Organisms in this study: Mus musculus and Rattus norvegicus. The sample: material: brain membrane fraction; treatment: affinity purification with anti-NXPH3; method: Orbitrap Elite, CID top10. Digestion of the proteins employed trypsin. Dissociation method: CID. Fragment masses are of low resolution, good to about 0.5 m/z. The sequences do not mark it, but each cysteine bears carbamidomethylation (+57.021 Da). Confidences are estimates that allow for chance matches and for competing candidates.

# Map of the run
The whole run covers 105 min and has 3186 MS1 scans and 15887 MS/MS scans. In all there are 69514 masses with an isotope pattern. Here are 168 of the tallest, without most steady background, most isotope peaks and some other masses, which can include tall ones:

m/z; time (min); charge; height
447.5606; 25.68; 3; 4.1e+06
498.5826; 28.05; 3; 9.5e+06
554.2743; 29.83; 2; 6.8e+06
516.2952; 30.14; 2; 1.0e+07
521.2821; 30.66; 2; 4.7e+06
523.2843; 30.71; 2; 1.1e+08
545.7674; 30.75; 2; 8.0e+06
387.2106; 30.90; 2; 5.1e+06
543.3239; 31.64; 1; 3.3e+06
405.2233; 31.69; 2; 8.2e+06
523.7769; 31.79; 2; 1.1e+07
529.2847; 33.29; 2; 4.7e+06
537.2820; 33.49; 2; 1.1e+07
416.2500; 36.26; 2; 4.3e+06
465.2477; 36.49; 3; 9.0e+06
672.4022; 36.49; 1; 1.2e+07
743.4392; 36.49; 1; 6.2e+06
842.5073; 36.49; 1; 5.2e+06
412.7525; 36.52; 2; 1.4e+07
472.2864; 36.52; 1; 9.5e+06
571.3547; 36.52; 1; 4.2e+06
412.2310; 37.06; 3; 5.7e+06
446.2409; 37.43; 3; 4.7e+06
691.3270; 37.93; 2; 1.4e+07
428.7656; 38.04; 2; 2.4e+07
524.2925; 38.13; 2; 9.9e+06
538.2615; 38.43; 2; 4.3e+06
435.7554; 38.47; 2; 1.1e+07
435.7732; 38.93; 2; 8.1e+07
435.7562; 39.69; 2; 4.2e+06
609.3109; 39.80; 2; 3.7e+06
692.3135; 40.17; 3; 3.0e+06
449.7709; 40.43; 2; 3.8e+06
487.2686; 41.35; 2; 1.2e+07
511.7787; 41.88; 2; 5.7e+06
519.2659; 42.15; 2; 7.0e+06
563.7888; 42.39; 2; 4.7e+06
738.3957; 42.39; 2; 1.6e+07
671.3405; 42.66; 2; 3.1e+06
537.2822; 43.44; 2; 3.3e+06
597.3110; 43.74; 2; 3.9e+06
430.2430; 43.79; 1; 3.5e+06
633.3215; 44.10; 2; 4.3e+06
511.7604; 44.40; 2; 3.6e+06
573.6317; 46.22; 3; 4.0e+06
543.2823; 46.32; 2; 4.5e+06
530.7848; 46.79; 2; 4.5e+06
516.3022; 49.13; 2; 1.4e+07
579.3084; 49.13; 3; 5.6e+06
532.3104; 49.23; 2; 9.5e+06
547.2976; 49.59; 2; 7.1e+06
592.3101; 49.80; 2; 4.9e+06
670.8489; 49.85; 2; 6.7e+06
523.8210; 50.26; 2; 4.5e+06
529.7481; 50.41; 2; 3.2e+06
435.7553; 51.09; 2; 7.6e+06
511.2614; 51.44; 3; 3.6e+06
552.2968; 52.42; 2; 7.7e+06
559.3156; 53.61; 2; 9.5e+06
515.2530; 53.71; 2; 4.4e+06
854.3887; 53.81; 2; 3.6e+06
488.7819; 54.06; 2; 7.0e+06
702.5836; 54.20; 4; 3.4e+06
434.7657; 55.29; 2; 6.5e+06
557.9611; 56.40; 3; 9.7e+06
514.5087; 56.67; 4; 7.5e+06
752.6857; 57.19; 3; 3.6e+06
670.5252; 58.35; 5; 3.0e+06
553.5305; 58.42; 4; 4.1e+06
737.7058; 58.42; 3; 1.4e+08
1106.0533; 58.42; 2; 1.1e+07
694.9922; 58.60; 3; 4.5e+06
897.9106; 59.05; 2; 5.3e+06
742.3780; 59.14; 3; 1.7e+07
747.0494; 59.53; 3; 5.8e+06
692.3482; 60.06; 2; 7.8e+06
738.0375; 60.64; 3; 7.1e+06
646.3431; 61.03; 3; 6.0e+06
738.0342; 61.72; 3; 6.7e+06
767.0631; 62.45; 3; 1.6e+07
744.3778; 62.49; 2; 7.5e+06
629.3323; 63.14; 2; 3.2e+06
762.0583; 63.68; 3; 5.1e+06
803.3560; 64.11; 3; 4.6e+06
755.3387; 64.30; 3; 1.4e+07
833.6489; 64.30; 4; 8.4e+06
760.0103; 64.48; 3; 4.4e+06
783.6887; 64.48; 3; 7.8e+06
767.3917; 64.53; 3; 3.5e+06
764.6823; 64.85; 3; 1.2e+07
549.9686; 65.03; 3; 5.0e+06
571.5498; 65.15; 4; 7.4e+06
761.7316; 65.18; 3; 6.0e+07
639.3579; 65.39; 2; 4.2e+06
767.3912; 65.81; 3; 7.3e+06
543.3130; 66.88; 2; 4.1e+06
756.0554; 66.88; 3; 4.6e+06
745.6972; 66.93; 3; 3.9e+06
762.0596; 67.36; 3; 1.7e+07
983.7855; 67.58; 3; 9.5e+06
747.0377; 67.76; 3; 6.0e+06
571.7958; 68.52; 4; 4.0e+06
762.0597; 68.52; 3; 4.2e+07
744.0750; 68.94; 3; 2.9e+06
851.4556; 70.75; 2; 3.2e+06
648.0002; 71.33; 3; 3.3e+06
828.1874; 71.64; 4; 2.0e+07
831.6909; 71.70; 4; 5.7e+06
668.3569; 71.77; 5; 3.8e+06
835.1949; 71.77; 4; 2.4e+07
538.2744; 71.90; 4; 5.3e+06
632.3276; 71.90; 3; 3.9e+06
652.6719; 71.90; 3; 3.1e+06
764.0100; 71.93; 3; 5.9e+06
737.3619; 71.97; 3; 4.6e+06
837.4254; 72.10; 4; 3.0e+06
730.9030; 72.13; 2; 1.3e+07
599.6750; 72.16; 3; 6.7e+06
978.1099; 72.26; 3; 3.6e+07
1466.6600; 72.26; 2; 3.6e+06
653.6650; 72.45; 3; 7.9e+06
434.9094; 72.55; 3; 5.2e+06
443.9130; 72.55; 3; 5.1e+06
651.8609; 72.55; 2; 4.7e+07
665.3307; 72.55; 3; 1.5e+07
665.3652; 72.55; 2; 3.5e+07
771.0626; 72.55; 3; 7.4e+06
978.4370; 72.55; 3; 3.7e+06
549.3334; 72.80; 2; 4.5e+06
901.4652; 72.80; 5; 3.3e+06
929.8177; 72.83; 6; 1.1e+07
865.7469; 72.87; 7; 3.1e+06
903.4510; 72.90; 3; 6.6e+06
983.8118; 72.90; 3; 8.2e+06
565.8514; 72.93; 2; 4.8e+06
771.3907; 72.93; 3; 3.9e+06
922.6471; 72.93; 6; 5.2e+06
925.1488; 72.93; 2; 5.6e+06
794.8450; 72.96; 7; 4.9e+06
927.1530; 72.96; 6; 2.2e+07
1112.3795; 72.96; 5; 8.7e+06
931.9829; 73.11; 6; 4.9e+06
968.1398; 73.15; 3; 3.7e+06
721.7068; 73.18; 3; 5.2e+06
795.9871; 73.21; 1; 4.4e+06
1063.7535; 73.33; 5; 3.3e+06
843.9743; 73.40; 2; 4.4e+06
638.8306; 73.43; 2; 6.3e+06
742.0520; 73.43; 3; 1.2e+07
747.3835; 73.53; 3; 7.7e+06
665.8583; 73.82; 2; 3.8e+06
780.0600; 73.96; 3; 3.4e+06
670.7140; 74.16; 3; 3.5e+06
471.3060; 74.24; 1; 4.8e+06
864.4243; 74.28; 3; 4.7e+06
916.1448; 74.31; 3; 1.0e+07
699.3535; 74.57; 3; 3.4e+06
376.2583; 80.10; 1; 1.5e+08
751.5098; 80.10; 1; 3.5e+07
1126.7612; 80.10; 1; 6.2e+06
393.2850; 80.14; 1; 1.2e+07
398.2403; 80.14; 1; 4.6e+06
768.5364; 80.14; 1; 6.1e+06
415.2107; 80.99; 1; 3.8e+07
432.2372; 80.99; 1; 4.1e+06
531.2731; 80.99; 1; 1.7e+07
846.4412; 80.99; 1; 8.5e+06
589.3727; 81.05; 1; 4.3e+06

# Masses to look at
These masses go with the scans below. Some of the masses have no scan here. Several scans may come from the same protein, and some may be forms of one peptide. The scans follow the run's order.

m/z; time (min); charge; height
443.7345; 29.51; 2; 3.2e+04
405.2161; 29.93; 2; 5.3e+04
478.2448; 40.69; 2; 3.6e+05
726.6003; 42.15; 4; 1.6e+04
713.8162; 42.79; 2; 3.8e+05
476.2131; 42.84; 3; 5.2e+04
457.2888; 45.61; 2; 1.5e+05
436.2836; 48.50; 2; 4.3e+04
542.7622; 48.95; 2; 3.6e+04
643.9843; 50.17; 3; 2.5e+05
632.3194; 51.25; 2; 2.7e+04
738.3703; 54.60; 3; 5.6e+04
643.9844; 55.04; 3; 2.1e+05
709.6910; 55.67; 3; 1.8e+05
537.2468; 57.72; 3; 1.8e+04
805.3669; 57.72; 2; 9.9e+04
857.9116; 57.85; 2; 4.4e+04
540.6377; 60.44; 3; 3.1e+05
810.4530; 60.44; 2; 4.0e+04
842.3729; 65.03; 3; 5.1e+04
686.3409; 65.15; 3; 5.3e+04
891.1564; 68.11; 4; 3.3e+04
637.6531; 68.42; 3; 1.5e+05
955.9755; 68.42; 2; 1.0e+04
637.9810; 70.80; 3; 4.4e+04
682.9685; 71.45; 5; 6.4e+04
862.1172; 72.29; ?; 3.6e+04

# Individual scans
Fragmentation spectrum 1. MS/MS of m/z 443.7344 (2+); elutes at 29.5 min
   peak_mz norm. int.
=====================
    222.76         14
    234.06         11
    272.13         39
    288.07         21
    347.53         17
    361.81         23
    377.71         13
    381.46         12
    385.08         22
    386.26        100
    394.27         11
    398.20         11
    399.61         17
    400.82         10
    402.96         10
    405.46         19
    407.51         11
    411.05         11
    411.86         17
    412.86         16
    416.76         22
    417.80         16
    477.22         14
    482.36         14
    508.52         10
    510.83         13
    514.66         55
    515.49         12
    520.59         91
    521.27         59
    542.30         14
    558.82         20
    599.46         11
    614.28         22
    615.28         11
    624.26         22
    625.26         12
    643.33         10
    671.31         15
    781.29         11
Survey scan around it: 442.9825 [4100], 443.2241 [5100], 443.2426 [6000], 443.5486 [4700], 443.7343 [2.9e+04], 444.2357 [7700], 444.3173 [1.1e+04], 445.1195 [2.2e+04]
Assigned peaks: b3 (272.13), y2 (288.07), y7^2 (394.27)
Ranked matches:
  VDGTPEIR	moderate, 70%

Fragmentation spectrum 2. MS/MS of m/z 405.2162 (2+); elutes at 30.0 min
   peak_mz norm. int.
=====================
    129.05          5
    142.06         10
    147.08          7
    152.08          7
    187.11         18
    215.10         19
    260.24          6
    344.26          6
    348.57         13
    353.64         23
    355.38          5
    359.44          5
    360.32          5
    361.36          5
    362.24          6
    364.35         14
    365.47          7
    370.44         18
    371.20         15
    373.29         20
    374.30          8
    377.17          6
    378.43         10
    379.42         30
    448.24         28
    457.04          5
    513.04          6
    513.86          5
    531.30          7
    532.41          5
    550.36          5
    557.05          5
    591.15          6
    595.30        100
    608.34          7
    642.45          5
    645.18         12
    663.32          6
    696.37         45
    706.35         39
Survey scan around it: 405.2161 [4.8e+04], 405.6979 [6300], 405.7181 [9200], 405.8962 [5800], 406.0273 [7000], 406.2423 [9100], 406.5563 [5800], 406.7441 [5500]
Assigned peaks: y1-H2O (129.05), y1 (147.08), a2 (187.11), b2 (215.10), y2 (260.24), b3-H2O (344.26), y6^2 (348.57), b3 (362.24), y3-H2O (373.29), y4 (448.24), b5 (550.36), y5 (595.30), b6 (663.32), y6 (696.37)
Ranked matches:
  LTM[+15.9949]GMLK	high, 95%

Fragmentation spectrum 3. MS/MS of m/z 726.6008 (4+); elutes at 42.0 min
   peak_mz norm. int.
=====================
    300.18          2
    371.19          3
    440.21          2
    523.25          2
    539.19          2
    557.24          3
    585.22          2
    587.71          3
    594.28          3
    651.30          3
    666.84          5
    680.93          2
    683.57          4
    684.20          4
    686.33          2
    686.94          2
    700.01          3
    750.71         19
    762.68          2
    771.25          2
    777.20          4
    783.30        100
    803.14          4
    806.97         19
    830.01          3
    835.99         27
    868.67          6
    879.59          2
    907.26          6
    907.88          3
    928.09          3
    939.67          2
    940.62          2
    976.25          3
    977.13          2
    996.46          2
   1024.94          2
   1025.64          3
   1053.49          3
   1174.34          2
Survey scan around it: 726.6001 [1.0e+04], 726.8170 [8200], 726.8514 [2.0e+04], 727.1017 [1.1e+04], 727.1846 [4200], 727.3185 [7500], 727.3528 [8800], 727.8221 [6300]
Assigned peaks: b3 (300.18), y4-H3PO4 (440.21), b6 (557.24), y22^3 or y23-H3PO4^3 (750.71), y23^3 or b17^2 (783.30), y24^3 (806.97), y25^3 (835.99), b19^2 (907.88), y20^2 (1053.49)
Ranked matches:
  LADVSAPSGGPPPPHSPYSGPPSRGS[+79.9663]PVR	low, 55%
  LADVSAPSGGPPPPHS[+79.9663]PYSGPPSRGSPVR	very low, 15%
  LADVSAPSGGPPPPHSPYSGPPS[+79.9663]RGSPVR	very low, 10%
Localization is not certain.

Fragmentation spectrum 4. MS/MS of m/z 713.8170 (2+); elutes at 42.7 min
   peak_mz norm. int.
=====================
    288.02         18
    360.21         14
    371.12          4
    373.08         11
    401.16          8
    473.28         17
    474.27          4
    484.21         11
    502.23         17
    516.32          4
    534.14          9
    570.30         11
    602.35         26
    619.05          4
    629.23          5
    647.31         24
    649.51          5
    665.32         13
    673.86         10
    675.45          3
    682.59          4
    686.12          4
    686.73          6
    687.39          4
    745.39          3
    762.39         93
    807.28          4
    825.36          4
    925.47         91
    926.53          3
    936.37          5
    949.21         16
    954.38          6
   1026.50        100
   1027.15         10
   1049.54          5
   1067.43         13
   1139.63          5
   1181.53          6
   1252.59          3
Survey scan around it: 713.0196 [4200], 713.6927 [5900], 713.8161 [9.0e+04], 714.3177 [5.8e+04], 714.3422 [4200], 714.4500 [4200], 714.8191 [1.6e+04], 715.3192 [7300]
Assigned peaks: b3 (288.02), y3 (360.21), b4 (401.16), y4 (473.28), b5-H2O (484.21), b5 (502.23), y9^2 (570.30), y5 (602.35), b6-H2O (647.31), b6 (665.32), y6-NH3 (745.39), y6 (762.39), b7-H2O (807.28), b7 (825.36), y7 (925.47), y7 13C (926.53), b8-H2O (936.37), b8 (954.38), y8 (1026.50), b9-H2O (1049.54), b9 (1067.43), y9 (1139.63), b10 (1181.53), b11 (1252.59)
Ranked matches:
  DGDITYCELNAR	very high, 99%

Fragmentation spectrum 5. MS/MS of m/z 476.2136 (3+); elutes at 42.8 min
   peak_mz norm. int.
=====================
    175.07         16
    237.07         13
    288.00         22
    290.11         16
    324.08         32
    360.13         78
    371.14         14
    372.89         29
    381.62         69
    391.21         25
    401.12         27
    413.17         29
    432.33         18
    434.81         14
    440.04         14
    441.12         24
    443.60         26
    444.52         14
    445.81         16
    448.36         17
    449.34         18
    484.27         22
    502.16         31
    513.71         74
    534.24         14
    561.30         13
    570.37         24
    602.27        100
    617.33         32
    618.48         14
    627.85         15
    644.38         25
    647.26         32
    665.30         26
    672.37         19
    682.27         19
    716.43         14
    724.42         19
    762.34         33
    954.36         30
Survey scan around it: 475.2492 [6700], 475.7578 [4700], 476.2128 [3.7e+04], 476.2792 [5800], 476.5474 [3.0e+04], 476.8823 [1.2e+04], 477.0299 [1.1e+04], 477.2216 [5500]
Same neutral mass as scan 4, in a different charge state and at about the same time. Recurring here: scan 4's b4, b5, b6, b8, y3, y5, y6 and y9^2.
Assigned peaks: y1 (175.07), y4^2 (237.07), b3 (288.00), b6-H2O^2 (324.08), y3 (360.13), y6^2 (381.62), b4 (401.12), b7^2 (413.17), b5 (502.16), y8^2 (513.71), b9^2 (534.24), y9-H2O^2 (561.30), y9^2 (570.37), y5 (602.27), y10^2 (627.85), b6-H2O or y11-H2O^2 (647.26), b6 (665.30), y6 (762.34), b8 (954.36)
Ranked matches:
  DGDITYCELNAR	very high, 99%

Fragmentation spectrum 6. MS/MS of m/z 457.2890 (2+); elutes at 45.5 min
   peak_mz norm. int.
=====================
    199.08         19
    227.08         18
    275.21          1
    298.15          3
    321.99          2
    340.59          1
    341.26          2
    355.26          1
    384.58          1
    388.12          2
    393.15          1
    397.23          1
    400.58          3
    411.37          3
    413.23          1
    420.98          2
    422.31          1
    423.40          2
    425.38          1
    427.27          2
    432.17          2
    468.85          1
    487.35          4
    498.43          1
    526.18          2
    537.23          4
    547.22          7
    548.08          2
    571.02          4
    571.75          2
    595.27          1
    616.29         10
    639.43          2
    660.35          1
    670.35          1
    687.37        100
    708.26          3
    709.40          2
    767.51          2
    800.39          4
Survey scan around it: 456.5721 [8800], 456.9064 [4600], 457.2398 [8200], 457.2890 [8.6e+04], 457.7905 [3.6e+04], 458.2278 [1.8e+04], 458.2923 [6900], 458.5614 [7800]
Assigned peaks: a2 (199.08), b2 (227.08), b3 (298.15), y4 (388.12), b4 (411.37), y6 (616.29), y7 (687.37), b8 (767.51), y8 (800.39)
Ranked matches:
  LIALDAVAK	very high, 99%

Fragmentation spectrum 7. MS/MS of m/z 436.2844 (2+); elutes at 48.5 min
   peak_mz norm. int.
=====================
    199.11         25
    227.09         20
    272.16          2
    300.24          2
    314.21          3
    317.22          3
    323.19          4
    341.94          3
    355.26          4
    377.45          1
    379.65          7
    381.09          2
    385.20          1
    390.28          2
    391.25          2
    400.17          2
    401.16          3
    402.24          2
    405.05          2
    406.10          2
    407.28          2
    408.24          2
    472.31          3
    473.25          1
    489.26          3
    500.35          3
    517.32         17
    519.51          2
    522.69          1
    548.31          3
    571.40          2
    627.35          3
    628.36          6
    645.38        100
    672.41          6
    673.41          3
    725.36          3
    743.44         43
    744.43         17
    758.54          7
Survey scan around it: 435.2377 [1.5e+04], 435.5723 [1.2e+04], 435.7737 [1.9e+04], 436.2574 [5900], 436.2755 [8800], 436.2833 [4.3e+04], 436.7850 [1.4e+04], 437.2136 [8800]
Assigned peaks: a2 (199.11), b2 (227.09), y3-NH3 (300.24), y3 (317.22), y6^2 (323.19), b3 (355.26), y5-NH3 (500.35), y5 (517.32), y6-H2O (627.35), y6-NH3 (628.36), y6 (645.38), b7 (725.36), y7 (758.54)
Ranked matches:
  LLQSLGLK	moderate, 75%
  LIQGSILK	very low, 5%
The fragments do not clearly separate these candidates.

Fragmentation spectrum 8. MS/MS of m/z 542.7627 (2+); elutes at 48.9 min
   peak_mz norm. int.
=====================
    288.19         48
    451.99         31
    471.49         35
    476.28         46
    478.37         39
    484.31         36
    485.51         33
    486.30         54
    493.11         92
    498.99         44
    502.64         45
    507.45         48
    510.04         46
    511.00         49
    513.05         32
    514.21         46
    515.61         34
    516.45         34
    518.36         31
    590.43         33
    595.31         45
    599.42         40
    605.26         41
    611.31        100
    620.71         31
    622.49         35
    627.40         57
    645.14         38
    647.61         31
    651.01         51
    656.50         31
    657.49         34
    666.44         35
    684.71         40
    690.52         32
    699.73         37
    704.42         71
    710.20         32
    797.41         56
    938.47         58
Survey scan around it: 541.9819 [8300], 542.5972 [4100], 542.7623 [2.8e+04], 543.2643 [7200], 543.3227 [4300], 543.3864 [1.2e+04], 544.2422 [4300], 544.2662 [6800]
Assigned peaks: no ion series assigned
Ranked matches: unknown

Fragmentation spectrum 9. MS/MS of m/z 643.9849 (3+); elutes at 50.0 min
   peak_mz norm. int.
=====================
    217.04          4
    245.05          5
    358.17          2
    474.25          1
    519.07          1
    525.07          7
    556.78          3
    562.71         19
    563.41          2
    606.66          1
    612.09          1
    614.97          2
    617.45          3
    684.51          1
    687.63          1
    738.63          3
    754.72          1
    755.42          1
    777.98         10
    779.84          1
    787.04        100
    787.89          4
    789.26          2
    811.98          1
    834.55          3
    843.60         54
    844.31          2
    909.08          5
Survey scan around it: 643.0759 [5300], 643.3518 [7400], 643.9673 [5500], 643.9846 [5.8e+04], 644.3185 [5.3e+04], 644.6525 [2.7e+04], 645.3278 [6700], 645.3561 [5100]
Assigned peaks: a2 (217.04), b2 (245.05), y14^3 (525.07), y13^2 (738.63), y14-H2O^2 (777.98), y14^2 (787.04), y15-H2O^2 (834.55), y15^2 (843.60), y16^2 (909.08)
Ranked matches:
  IMLPTAM[+15.9949]HTEAEDVSLR	very high, 99%

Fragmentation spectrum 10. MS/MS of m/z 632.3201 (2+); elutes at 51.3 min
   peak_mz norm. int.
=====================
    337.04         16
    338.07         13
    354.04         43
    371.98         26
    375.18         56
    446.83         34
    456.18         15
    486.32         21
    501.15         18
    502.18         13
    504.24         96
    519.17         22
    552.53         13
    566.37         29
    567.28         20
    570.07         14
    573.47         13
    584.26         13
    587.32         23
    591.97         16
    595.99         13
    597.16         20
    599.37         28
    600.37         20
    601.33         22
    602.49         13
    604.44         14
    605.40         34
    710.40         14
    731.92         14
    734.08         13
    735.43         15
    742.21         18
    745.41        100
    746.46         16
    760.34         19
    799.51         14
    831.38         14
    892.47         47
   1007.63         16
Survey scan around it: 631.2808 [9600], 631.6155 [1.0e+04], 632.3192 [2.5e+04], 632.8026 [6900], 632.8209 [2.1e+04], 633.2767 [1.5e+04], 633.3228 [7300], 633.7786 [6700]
Assigned peaks: b3-H2O (354.04), b3 (371.98), y3 (375.18), y7^2 (446.83), b4-H2O (501.15), y4 (504.24), b4 (519.17), y6 (745.41), y6 13C (746.46), b6 (760.34), y7 (892.47), y8 (1007.63)
Ranked matches:
  [+27.9949]-NNDFKLELSR	high, 90%

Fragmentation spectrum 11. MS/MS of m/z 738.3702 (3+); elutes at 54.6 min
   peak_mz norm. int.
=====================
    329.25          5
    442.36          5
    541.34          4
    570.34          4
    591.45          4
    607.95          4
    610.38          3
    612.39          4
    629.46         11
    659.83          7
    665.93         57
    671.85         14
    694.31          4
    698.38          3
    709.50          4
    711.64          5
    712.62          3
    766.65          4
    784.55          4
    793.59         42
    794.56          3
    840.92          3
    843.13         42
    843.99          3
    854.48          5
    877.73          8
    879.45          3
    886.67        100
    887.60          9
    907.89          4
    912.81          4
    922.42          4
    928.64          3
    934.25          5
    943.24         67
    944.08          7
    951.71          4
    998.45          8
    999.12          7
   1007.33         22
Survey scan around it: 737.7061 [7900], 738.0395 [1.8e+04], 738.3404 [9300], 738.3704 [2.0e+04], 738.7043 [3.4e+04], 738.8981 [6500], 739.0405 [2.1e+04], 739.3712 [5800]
Assigned peaks: b3 (329.25), b4 (442.36), y5 (541.34), b6-H2O (610.38), y6 (612.39), y12^2 (629.46), b13^2 or y19^3 (671.85), y15^2 (793.59), y16^2 (843.13), y8-NH3 (854.48), y17^2 (886.67), y18^2 (943.24), y19-NH3^2 or y19-H2O^2 (998.45), y19^2 (1007.33)
Ranked matches:
  SLQLSVDNVTVEGQMAGAHTR	high, 90%

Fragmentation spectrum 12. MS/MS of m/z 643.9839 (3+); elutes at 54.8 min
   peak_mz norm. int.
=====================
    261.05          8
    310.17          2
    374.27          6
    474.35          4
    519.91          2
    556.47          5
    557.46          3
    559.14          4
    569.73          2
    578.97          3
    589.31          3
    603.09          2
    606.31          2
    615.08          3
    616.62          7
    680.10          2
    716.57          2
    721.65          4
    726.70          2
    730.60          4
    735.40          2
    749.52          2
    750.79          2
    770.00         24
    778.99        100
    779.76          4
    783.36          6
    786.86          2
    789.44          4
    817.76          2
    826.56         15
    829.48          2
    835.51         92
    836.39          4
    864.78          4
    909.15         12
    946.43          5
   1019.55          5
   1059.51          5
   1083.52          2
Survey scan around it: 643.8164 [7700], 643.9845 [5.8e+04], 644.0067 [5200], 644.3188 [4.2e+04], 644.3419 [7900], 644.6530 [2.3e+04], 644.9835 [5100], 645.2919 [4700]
Assigned peaks: b2 (261.05), b3 (374.27), y4 (474.35), y10^2 (578.97), y5 (589.31), y12^2 (680.10), y13^2 (730.60), y14^2 (778.99), y7 (789.44), y15-H2O^2 (826.56), y15^2 (835.51), y16^2 (909.15), y9 (1019.55)
Ranked matches:
  IM[+15.9949]LPTAMHTEAEDVSLR	very high, 99%

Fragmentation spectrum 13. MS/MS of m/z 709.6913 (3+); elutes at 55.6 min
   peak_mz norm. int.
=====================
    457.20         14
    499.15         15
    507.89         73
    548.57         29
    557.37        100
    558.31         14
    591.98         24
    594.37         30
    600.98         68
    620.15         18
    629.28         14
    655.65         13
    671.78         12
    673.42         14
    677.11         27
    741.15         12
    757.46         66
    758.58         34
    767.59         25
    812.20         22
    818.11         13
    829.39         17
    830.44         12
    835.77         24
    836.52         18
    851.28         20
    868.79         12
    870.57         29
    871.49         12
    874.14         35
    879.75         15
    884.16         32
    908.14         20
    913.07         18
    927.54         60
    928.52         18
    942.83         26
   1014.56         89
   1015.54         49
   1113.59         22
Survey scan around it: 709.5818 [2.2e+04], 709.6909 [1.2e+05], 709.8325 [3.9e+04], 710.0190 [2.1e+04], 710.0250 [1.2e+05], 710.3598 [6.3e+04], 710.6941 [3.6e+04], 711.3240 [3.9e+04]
Assigned peaks: b4 (457.20), b9^2 or y9^2 (507.89), y10^2 or b10^2 (557.37), b11-H2O^2 (591.98), y5 (594.37), b11^2 (600.98), b12^2 (629.28), a6 (673.42), b13-H2O^2 (677.11), y6 (757.46), y6 13C (758.58), b14^2 (767.59), b7 (829.39), y7 (870.57), y7 13C (871.49), y8 (927.54), y8 13C (928.52), y17^2 (942.83), y9 or b9 (1014.56), y10 or b10 (1113.59)
Ranked matches:
  DQGRPFQGQVSGLYYNGLK	very high, 99%

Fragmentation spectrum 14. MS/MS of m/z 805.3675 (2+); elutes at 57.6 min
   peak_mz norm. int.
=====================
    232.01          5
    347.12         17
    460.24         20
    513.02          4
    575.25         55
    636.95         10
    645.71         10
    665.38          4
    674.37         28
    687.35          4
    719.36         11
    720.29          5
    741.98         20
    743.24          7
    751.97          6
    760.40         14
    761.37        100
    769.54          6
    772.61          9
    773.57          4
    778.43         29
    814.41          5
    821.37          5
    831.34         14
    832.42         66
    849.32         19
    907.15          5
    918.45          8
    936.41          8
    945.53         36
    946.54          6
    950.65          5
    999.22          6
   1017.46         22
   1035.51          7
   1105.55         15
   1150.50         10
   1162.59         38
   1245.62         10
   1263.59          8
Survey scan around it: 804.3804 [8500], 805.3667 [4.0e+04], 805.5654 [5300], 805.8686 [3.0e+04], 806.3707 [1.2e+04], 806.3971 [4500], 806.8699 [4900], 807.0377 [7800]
Assigned peaks: y2 (232.01), y3 (347.12), y4 (460.24), y5 (575.25), y12-H2O^2 (636.95), y12^2 (645.71), b6 (665.38), y6 (674.37), y13^2 (719.36), y7-H2O (743.24), b7-H2O (760.40), y7 (761.37), b7 (778.43), y8-H2O (814.41), a8 (821.37), b8-H2O (831.34), y8 (832.42), b8 (849.32), b9-H2O (918.45), b9 (936.41), y9 (945.53), y9 13C (946.54), b10-H2O (1017.46), b10 (1035.51), y10 (1105.55), b11 (1150.50), y11 (1162.59), b12-H2O (1245.62), b12 (1263.59)
Ranked matches:
  DGFQGCLASVDLN[+0.9840]GR	very high, 98%

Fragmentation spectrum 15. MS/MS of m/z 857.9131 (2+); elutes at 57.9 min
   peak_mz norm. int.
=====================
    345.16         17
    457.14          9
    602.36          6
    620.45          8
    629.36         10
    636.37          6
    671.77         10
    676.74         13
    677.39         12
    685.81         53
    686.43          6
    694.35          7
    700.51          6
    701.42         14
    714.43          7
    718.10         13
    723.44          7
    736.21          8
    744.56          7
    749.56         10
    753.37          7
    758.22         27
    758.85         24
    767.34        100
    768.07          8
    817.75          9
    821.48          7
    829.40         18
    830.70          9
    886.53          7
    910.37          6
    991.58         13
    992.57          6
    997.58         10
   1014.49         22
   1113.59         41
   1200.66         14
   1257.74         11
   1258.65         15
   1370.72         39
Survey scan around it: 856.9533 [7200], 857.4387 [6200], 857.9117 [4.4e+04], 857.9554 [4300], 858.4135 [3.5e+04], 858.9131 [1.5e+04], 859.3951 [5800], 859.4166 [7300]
Against scan 13, the neutral mass is about 412.24 Da lighter. The peaks in common include scan 13's b4, b12^2 and b14^2. Moved by the same mass: scan 13's y6 to 345.16 (y2 here).
Assigned peaks: y2 (345.16), b4 (457.14), y5 (602.36), b12^2 (629.36), b13^2 (685.81), y6 or b6 (701.42), b14^2 (767.34), y7 or b7 (829.40), b9-NH3 or y9-NH3 (997.58), y9 or b9 (1014.49), b10 (1113.59), b11 (1200.66), b12 (1257.74), y11 (1258.65), b13 (1370.72)
Ranked matches:
  DQGRPFQGQVSGLYY	very high, 99%

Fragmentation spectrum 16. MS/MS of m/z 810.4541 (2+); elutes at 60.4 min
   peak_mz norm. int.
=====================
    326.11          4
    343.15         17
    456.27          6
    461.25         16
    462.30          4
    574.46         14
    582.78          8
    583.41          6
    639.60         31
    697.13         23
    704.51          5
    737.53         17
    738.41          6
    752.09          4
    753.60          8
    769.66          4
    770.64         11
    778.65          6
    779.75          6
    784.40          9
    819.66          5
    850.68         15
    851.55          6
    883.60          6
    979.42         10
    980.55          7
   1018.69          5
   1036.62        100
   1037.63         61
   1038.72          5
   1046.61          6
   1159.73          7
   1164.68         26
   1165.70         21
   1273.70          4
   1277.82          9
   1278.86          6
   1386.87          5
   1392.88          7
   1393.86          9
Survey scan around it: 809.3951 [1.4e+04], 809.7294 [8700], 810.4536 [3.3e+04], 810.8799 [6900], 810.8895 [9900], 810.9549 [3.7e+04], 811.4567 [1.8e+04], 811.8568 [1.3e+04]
Assigned peaks: b3-NH3 (326.11), b3 (343.15), b4 (456.27), y5 (461.25), y5 13C (462.30), y6 (574.46), y11^2 (582.78), y12^2 (639.60), y13^2 (697.13), y7 (737.53), y7 13C (738.41), b7 (770.64), y8 (850.68), y8 13C (851.55), b8 (883.60), y9 (979.42), y9 13C (980.55), y10 (1036.62), y10 13C (1037.63), b9 (1046.61), b10 (1159.73), y11 (1164.68), y11 13C (1165.70), b12 (1273.70), y12 (1277.82), y12 13C (1278.86), b13 (1386.87), y13 (1392.88)
Ranked matches:
  NLDLKGELYIGGLSK	very high, 99%

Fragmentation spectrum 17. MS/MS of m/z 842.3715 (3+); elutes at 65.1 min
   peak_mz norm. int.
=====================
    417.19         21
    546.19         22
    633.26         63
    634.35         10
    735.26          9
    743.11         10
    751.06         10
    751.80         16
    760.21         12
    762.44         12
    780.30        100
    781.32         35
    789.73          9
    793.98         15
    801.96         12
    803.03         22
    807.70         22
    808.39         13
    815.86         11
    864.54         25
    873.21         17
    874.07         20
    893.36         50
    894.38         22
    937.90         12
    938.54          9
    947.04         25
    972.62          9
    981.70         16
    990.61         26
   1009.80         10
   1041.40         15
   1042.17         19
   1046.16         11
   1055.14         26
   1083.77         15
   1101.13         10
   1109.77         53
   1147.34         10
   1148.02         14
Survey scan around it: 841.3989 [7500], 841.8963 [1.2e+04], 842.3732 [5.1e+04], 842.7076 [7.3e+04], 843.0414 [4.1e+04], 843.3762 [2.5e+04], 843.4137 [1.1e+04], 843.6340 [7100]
Assigned peaks: y5 (417.19), y6 (546.19), y7 (633.26), y7 13C (634.35), b13^2 (760.21), y8 (780.30), y8 13C (781.32), b15^2 (873.21), y9 (893.36), y9 13C (894.38), b16-H2O^2 (937.90), b16^2 (947.04), b17^2 (990.61), b18^2 (1055.14), y21^2 (1109.77), b9 (1147.34)
Ranked matches:
  FCSEEEHPMEVGSLLFSEGGAGR	high, 90%

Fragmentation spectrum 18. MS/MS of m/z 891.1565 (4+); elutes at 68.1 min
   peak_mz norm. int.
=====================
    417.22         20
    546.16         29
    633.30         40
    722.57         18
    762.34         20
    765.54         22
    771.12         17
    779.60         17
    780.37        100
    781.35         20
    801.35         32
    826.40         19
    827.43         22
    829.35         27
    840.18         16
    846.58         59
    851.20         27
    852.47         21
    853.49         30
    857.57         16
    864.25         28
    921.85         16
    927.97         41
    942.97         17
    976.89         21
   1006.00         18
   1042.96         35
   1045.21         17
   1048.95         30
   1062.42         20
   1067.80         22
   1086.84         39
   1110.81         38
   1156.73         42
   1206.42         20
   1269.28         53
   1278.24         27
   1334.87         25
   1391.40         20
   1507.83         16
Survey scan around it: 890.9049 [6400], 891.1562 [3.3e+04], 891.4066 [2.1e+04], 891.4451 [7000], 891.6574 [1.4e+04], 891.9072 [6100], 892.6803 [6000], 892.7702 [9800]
Assigned peaks: y5 (417.22), y6 (546.16), y7 (633.30), y8-H2O (762.34), y8 (780.37), y8 13C (781.35), b23^3 (852.47), b25^3 (927.97), b26^3 (976.89), b27^3 (1006.00), b30^3 (1086.84), b31^3 (1110.81), b20^2 (1156.73), b21^2 (1206.42), b23-H2O^2 (1269.28), b23^2 (1278.24), b24^2 (1334.87), b25^2 (1391.40)
Ranked matches:
  FCSEEEHPM[+15.9949]EGPAHLTLNSEVGSLLFSEGGAGR as its M+1 isotope	moderate, 80%
  FCSEEEHPM[+15.9949]EGPAHLTLN[+0.9840]SEVGSLLFSEGGAGR	very low, 5%
A deamidated peptide is hard to tell from a heavier isotope of the unmodified one.

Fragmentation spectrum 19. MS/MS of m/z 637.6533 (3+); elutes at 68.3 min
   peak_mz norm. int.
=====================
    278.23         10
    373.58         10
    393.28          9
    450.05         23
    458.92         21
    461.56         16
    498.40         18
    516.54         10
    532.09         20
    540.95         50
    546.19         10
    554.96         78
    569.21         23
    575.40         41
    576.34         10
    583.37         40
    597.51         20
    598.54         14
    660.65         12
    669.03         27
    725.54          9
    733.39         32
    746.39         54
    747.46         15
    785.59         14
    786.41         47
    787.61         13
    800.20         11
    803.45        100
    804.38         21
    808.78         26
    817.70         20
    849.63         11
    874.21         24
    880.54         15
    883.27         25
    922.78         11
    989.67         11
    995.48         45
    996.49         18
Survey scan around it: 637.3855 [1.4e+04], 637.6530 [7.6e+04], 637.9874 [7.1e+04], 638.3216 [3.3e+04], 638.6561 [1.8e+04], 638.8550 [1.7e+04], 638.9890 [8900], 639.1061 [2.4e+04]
Assigned peaks: y2 (278.23), y8-H2O^2 (393.28), y9^2 (458.92), b8^2 (498.40), y10^2 (516.54), b9^2 (554.96), y5 (575.40), y5 13C (576.34), b10^2 (583.37), b12^2 (669.03), b6 (733.39), y7 (746.39), y7 13C (747.46), y8 (803.45), y8 13C (804.38), b15^2 (817.70), b7 (880.54), b16^2 (883.27), b8 (995.48), b8 13C (996.49)
Ranked matches:
  GYIHYVFDLGNGPSLMK	very high, 99%

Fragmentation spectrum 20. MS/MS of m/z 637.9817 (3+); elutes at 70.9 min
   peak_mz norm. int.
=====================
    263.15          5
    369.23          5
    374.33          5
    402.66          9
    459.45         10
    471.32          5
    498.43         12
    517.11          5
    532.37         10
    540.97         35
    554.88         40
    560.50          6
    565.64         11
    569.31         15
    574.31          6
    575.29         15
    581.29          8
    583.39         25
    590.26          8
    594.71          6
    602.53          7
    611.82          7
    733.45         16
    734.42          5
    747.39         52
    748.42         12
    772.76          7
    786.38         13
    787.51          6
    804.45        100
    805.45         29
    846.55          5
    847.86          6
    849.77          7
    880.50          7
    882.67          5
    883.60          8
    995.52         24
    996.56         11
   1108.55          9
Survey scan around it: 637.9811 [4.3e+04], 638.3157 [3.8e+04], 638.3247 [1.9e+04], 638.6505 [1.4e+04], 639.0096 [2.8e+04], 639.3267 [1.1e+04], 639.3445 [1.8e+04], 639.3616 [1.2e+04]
Compared with scan 19, the neutral mass is about 0.99 Da heavier. The peaks in common include scan 19's b6, b7, b8, b8^2, b9^2, b10^2, b16^2 and y5.
Assigned peaks: y8^2 (402.66), y9^2 (459.45), b4 (471.32), b8^2 (498.43), b9^2 (554.88), b10-H2O^2 (574.31), y5 (575.29), y11-H2O^2 (581.29), b10^2 (583.39), y11^2 (590.26), b6 (733.45), b6 13C (734.42), y7 (747.39), y7 13C (748.42), y8 (804.45), y8 13C (805.45), y15^2 (846.55), b7 (880.50), b16^2 (883.60), b8 (995.52), b8 13C (996.56), b9 (1108.55)
Ranked matches:
  GYIHYVFDLGN[+0.9840]GPSLMK	high, 95%

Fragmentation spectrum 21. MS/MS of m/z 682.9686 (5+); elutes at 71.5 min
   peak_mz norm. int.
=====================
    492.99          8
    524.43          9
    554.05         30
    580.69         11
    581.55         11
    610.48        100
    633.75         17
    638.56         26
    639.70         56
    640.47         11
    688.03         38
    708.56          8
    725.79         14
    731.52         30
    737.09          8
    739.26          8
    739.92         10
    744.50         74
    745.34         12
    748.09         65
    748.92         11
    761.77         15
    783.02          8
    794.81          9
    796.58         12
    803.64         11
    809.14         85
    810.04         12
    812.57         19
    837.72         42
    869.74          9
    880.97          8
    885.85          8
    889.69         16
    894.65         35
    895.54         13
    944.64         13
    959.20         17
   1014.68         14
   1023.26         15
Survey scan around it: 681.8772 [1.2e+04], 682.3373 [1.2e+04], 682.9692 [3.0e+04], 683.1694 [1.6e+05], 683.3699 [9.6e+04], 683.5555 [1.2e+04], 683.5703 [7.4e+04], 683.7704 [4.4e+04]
Assigned peaks: b9^2 (524.43), y10^2 (554.05), b5 (610.48), b11^2 (638.56), b17^3 (639.70), b12^2 (688.03), b19^3 (731.52), b13^2 (744.50), y13^2 (748.09), b7 (796.58), b14^2 (809.14), y14^2 (812.57), b15^2 (837.72), y15^2 (869.74), b16^2 (894.65), b17^2 (959.20), b18^2 (1023.26)
Ranked matches:
  IQVRLGEHNIN[+0.9840]VLEGNEQFIDAANIIKHPK	low, 45%
  IQVRLGEHN[+0.9840]INVLEGNEQFIDAANIIKHPK	very low, 30%
  IQ[+0.9840]VRLGEHNINVLEGNEQFIDAANIIKHPK	very low, 5%
Localization is not certain.

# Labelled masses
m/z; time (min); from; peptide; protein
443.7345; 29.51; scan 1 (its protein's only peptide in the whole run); VDGTPEIR (uncertain); Ttn, if the peptide is right (rests on one peptide)
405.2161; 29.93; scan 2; LTM[+15.9949]GMLK; Srcin1
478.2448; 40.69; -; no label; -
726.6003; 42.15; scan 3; LADVSAPSGGPPPPHSPYSGPPSRGS[+79.9663]PVR (uncertain); Srcin1, if the peptide is right
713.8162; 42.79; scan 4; DGDITYCELNAR; Nrxn2
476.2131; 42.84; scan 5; DGDITYCELNAR; Nrxn2
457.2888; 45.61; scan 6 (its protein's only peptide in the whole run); LIALDAVAK; Aadacl2 (rests on one peptide)
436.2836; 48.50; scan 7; LLQSLGLK (uncertain); -
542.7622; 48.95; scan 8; no label; -
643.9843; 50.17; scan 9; IMLPTAM[+15.9949]HTEAEDVSLR; Nrxn2
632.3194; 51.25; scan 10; [+27.9949]-NNDFKLELSR; Nrxn2
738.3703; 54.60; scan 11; SLQLSVDNVTVEGQMAGAHTR; Nrxn2
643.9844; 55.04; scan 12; IM[+15.9949]LPTAMHTEAEDVSLR; Nrxn2
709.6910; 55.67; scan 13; DQGRPFQGQVSGLYYNGLK; Nrxn2
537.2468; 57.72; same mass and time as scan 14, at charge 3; DGFQGCLASVDLN[+0.9840]GR; Nrxn2 (or a close relative)
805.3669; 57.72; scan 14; DGFQGCLASVDLN[+0.9840]GR; Nrxn2 (or a close relative)
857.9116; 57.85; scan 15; DQGRPFQGQVSGLYY; Nrxn2
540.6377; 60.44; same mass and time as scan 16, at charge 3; NLDLKGELYIGGLSK; Nrxn2
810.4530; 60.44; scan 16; NLDLKGELYIGGLSK; Nrxn2
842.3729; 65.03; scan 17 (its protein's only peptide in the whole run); FCSEEEHPMEVGSLLFSEGGAGR; RCG47633, isoform CRA_c (A6HZH7) (rests on one peptide)
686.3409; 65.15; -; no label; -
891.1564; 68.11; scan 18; FCSEEEHPM[+15.9949]EGPAHLTLNSEVGSLLFSEGGAGR as its M+1 isotope (uncertain); Nrxn2
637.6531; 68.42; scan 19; GYIHYVFDLGNGPSLMK; Nrxn2
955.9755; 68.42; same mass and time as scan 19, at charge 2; GYIHYVFDLGNGPSLMK; Nrxn2
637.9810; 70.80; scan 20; GYIHYVFDLGN[+0.9840]GPSLMK; Nrxn2
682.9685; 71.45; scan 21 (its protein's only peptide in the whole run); IQVRLGEHNIN[+0.9840]VLEGNEQFIDAANIIKHPK (site uncertain); Try10 (rests on one peptide)
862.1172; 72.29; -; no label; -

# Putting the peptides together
- Scans 4, 5, 9, 10, 11, 12, 13, 14, 15, 16, 18, 19 and 20: 10 peptides of Neurexin-2 (Nrxn2, E9Q7X7). These scans cover residues 240-272, 458-467, 743-759, 834-854, 898-909, 973-989, 1032-1046, 1060-1074 and 1301-1319 of its 1710 residues. 1 of the peptides could also come from a close relative.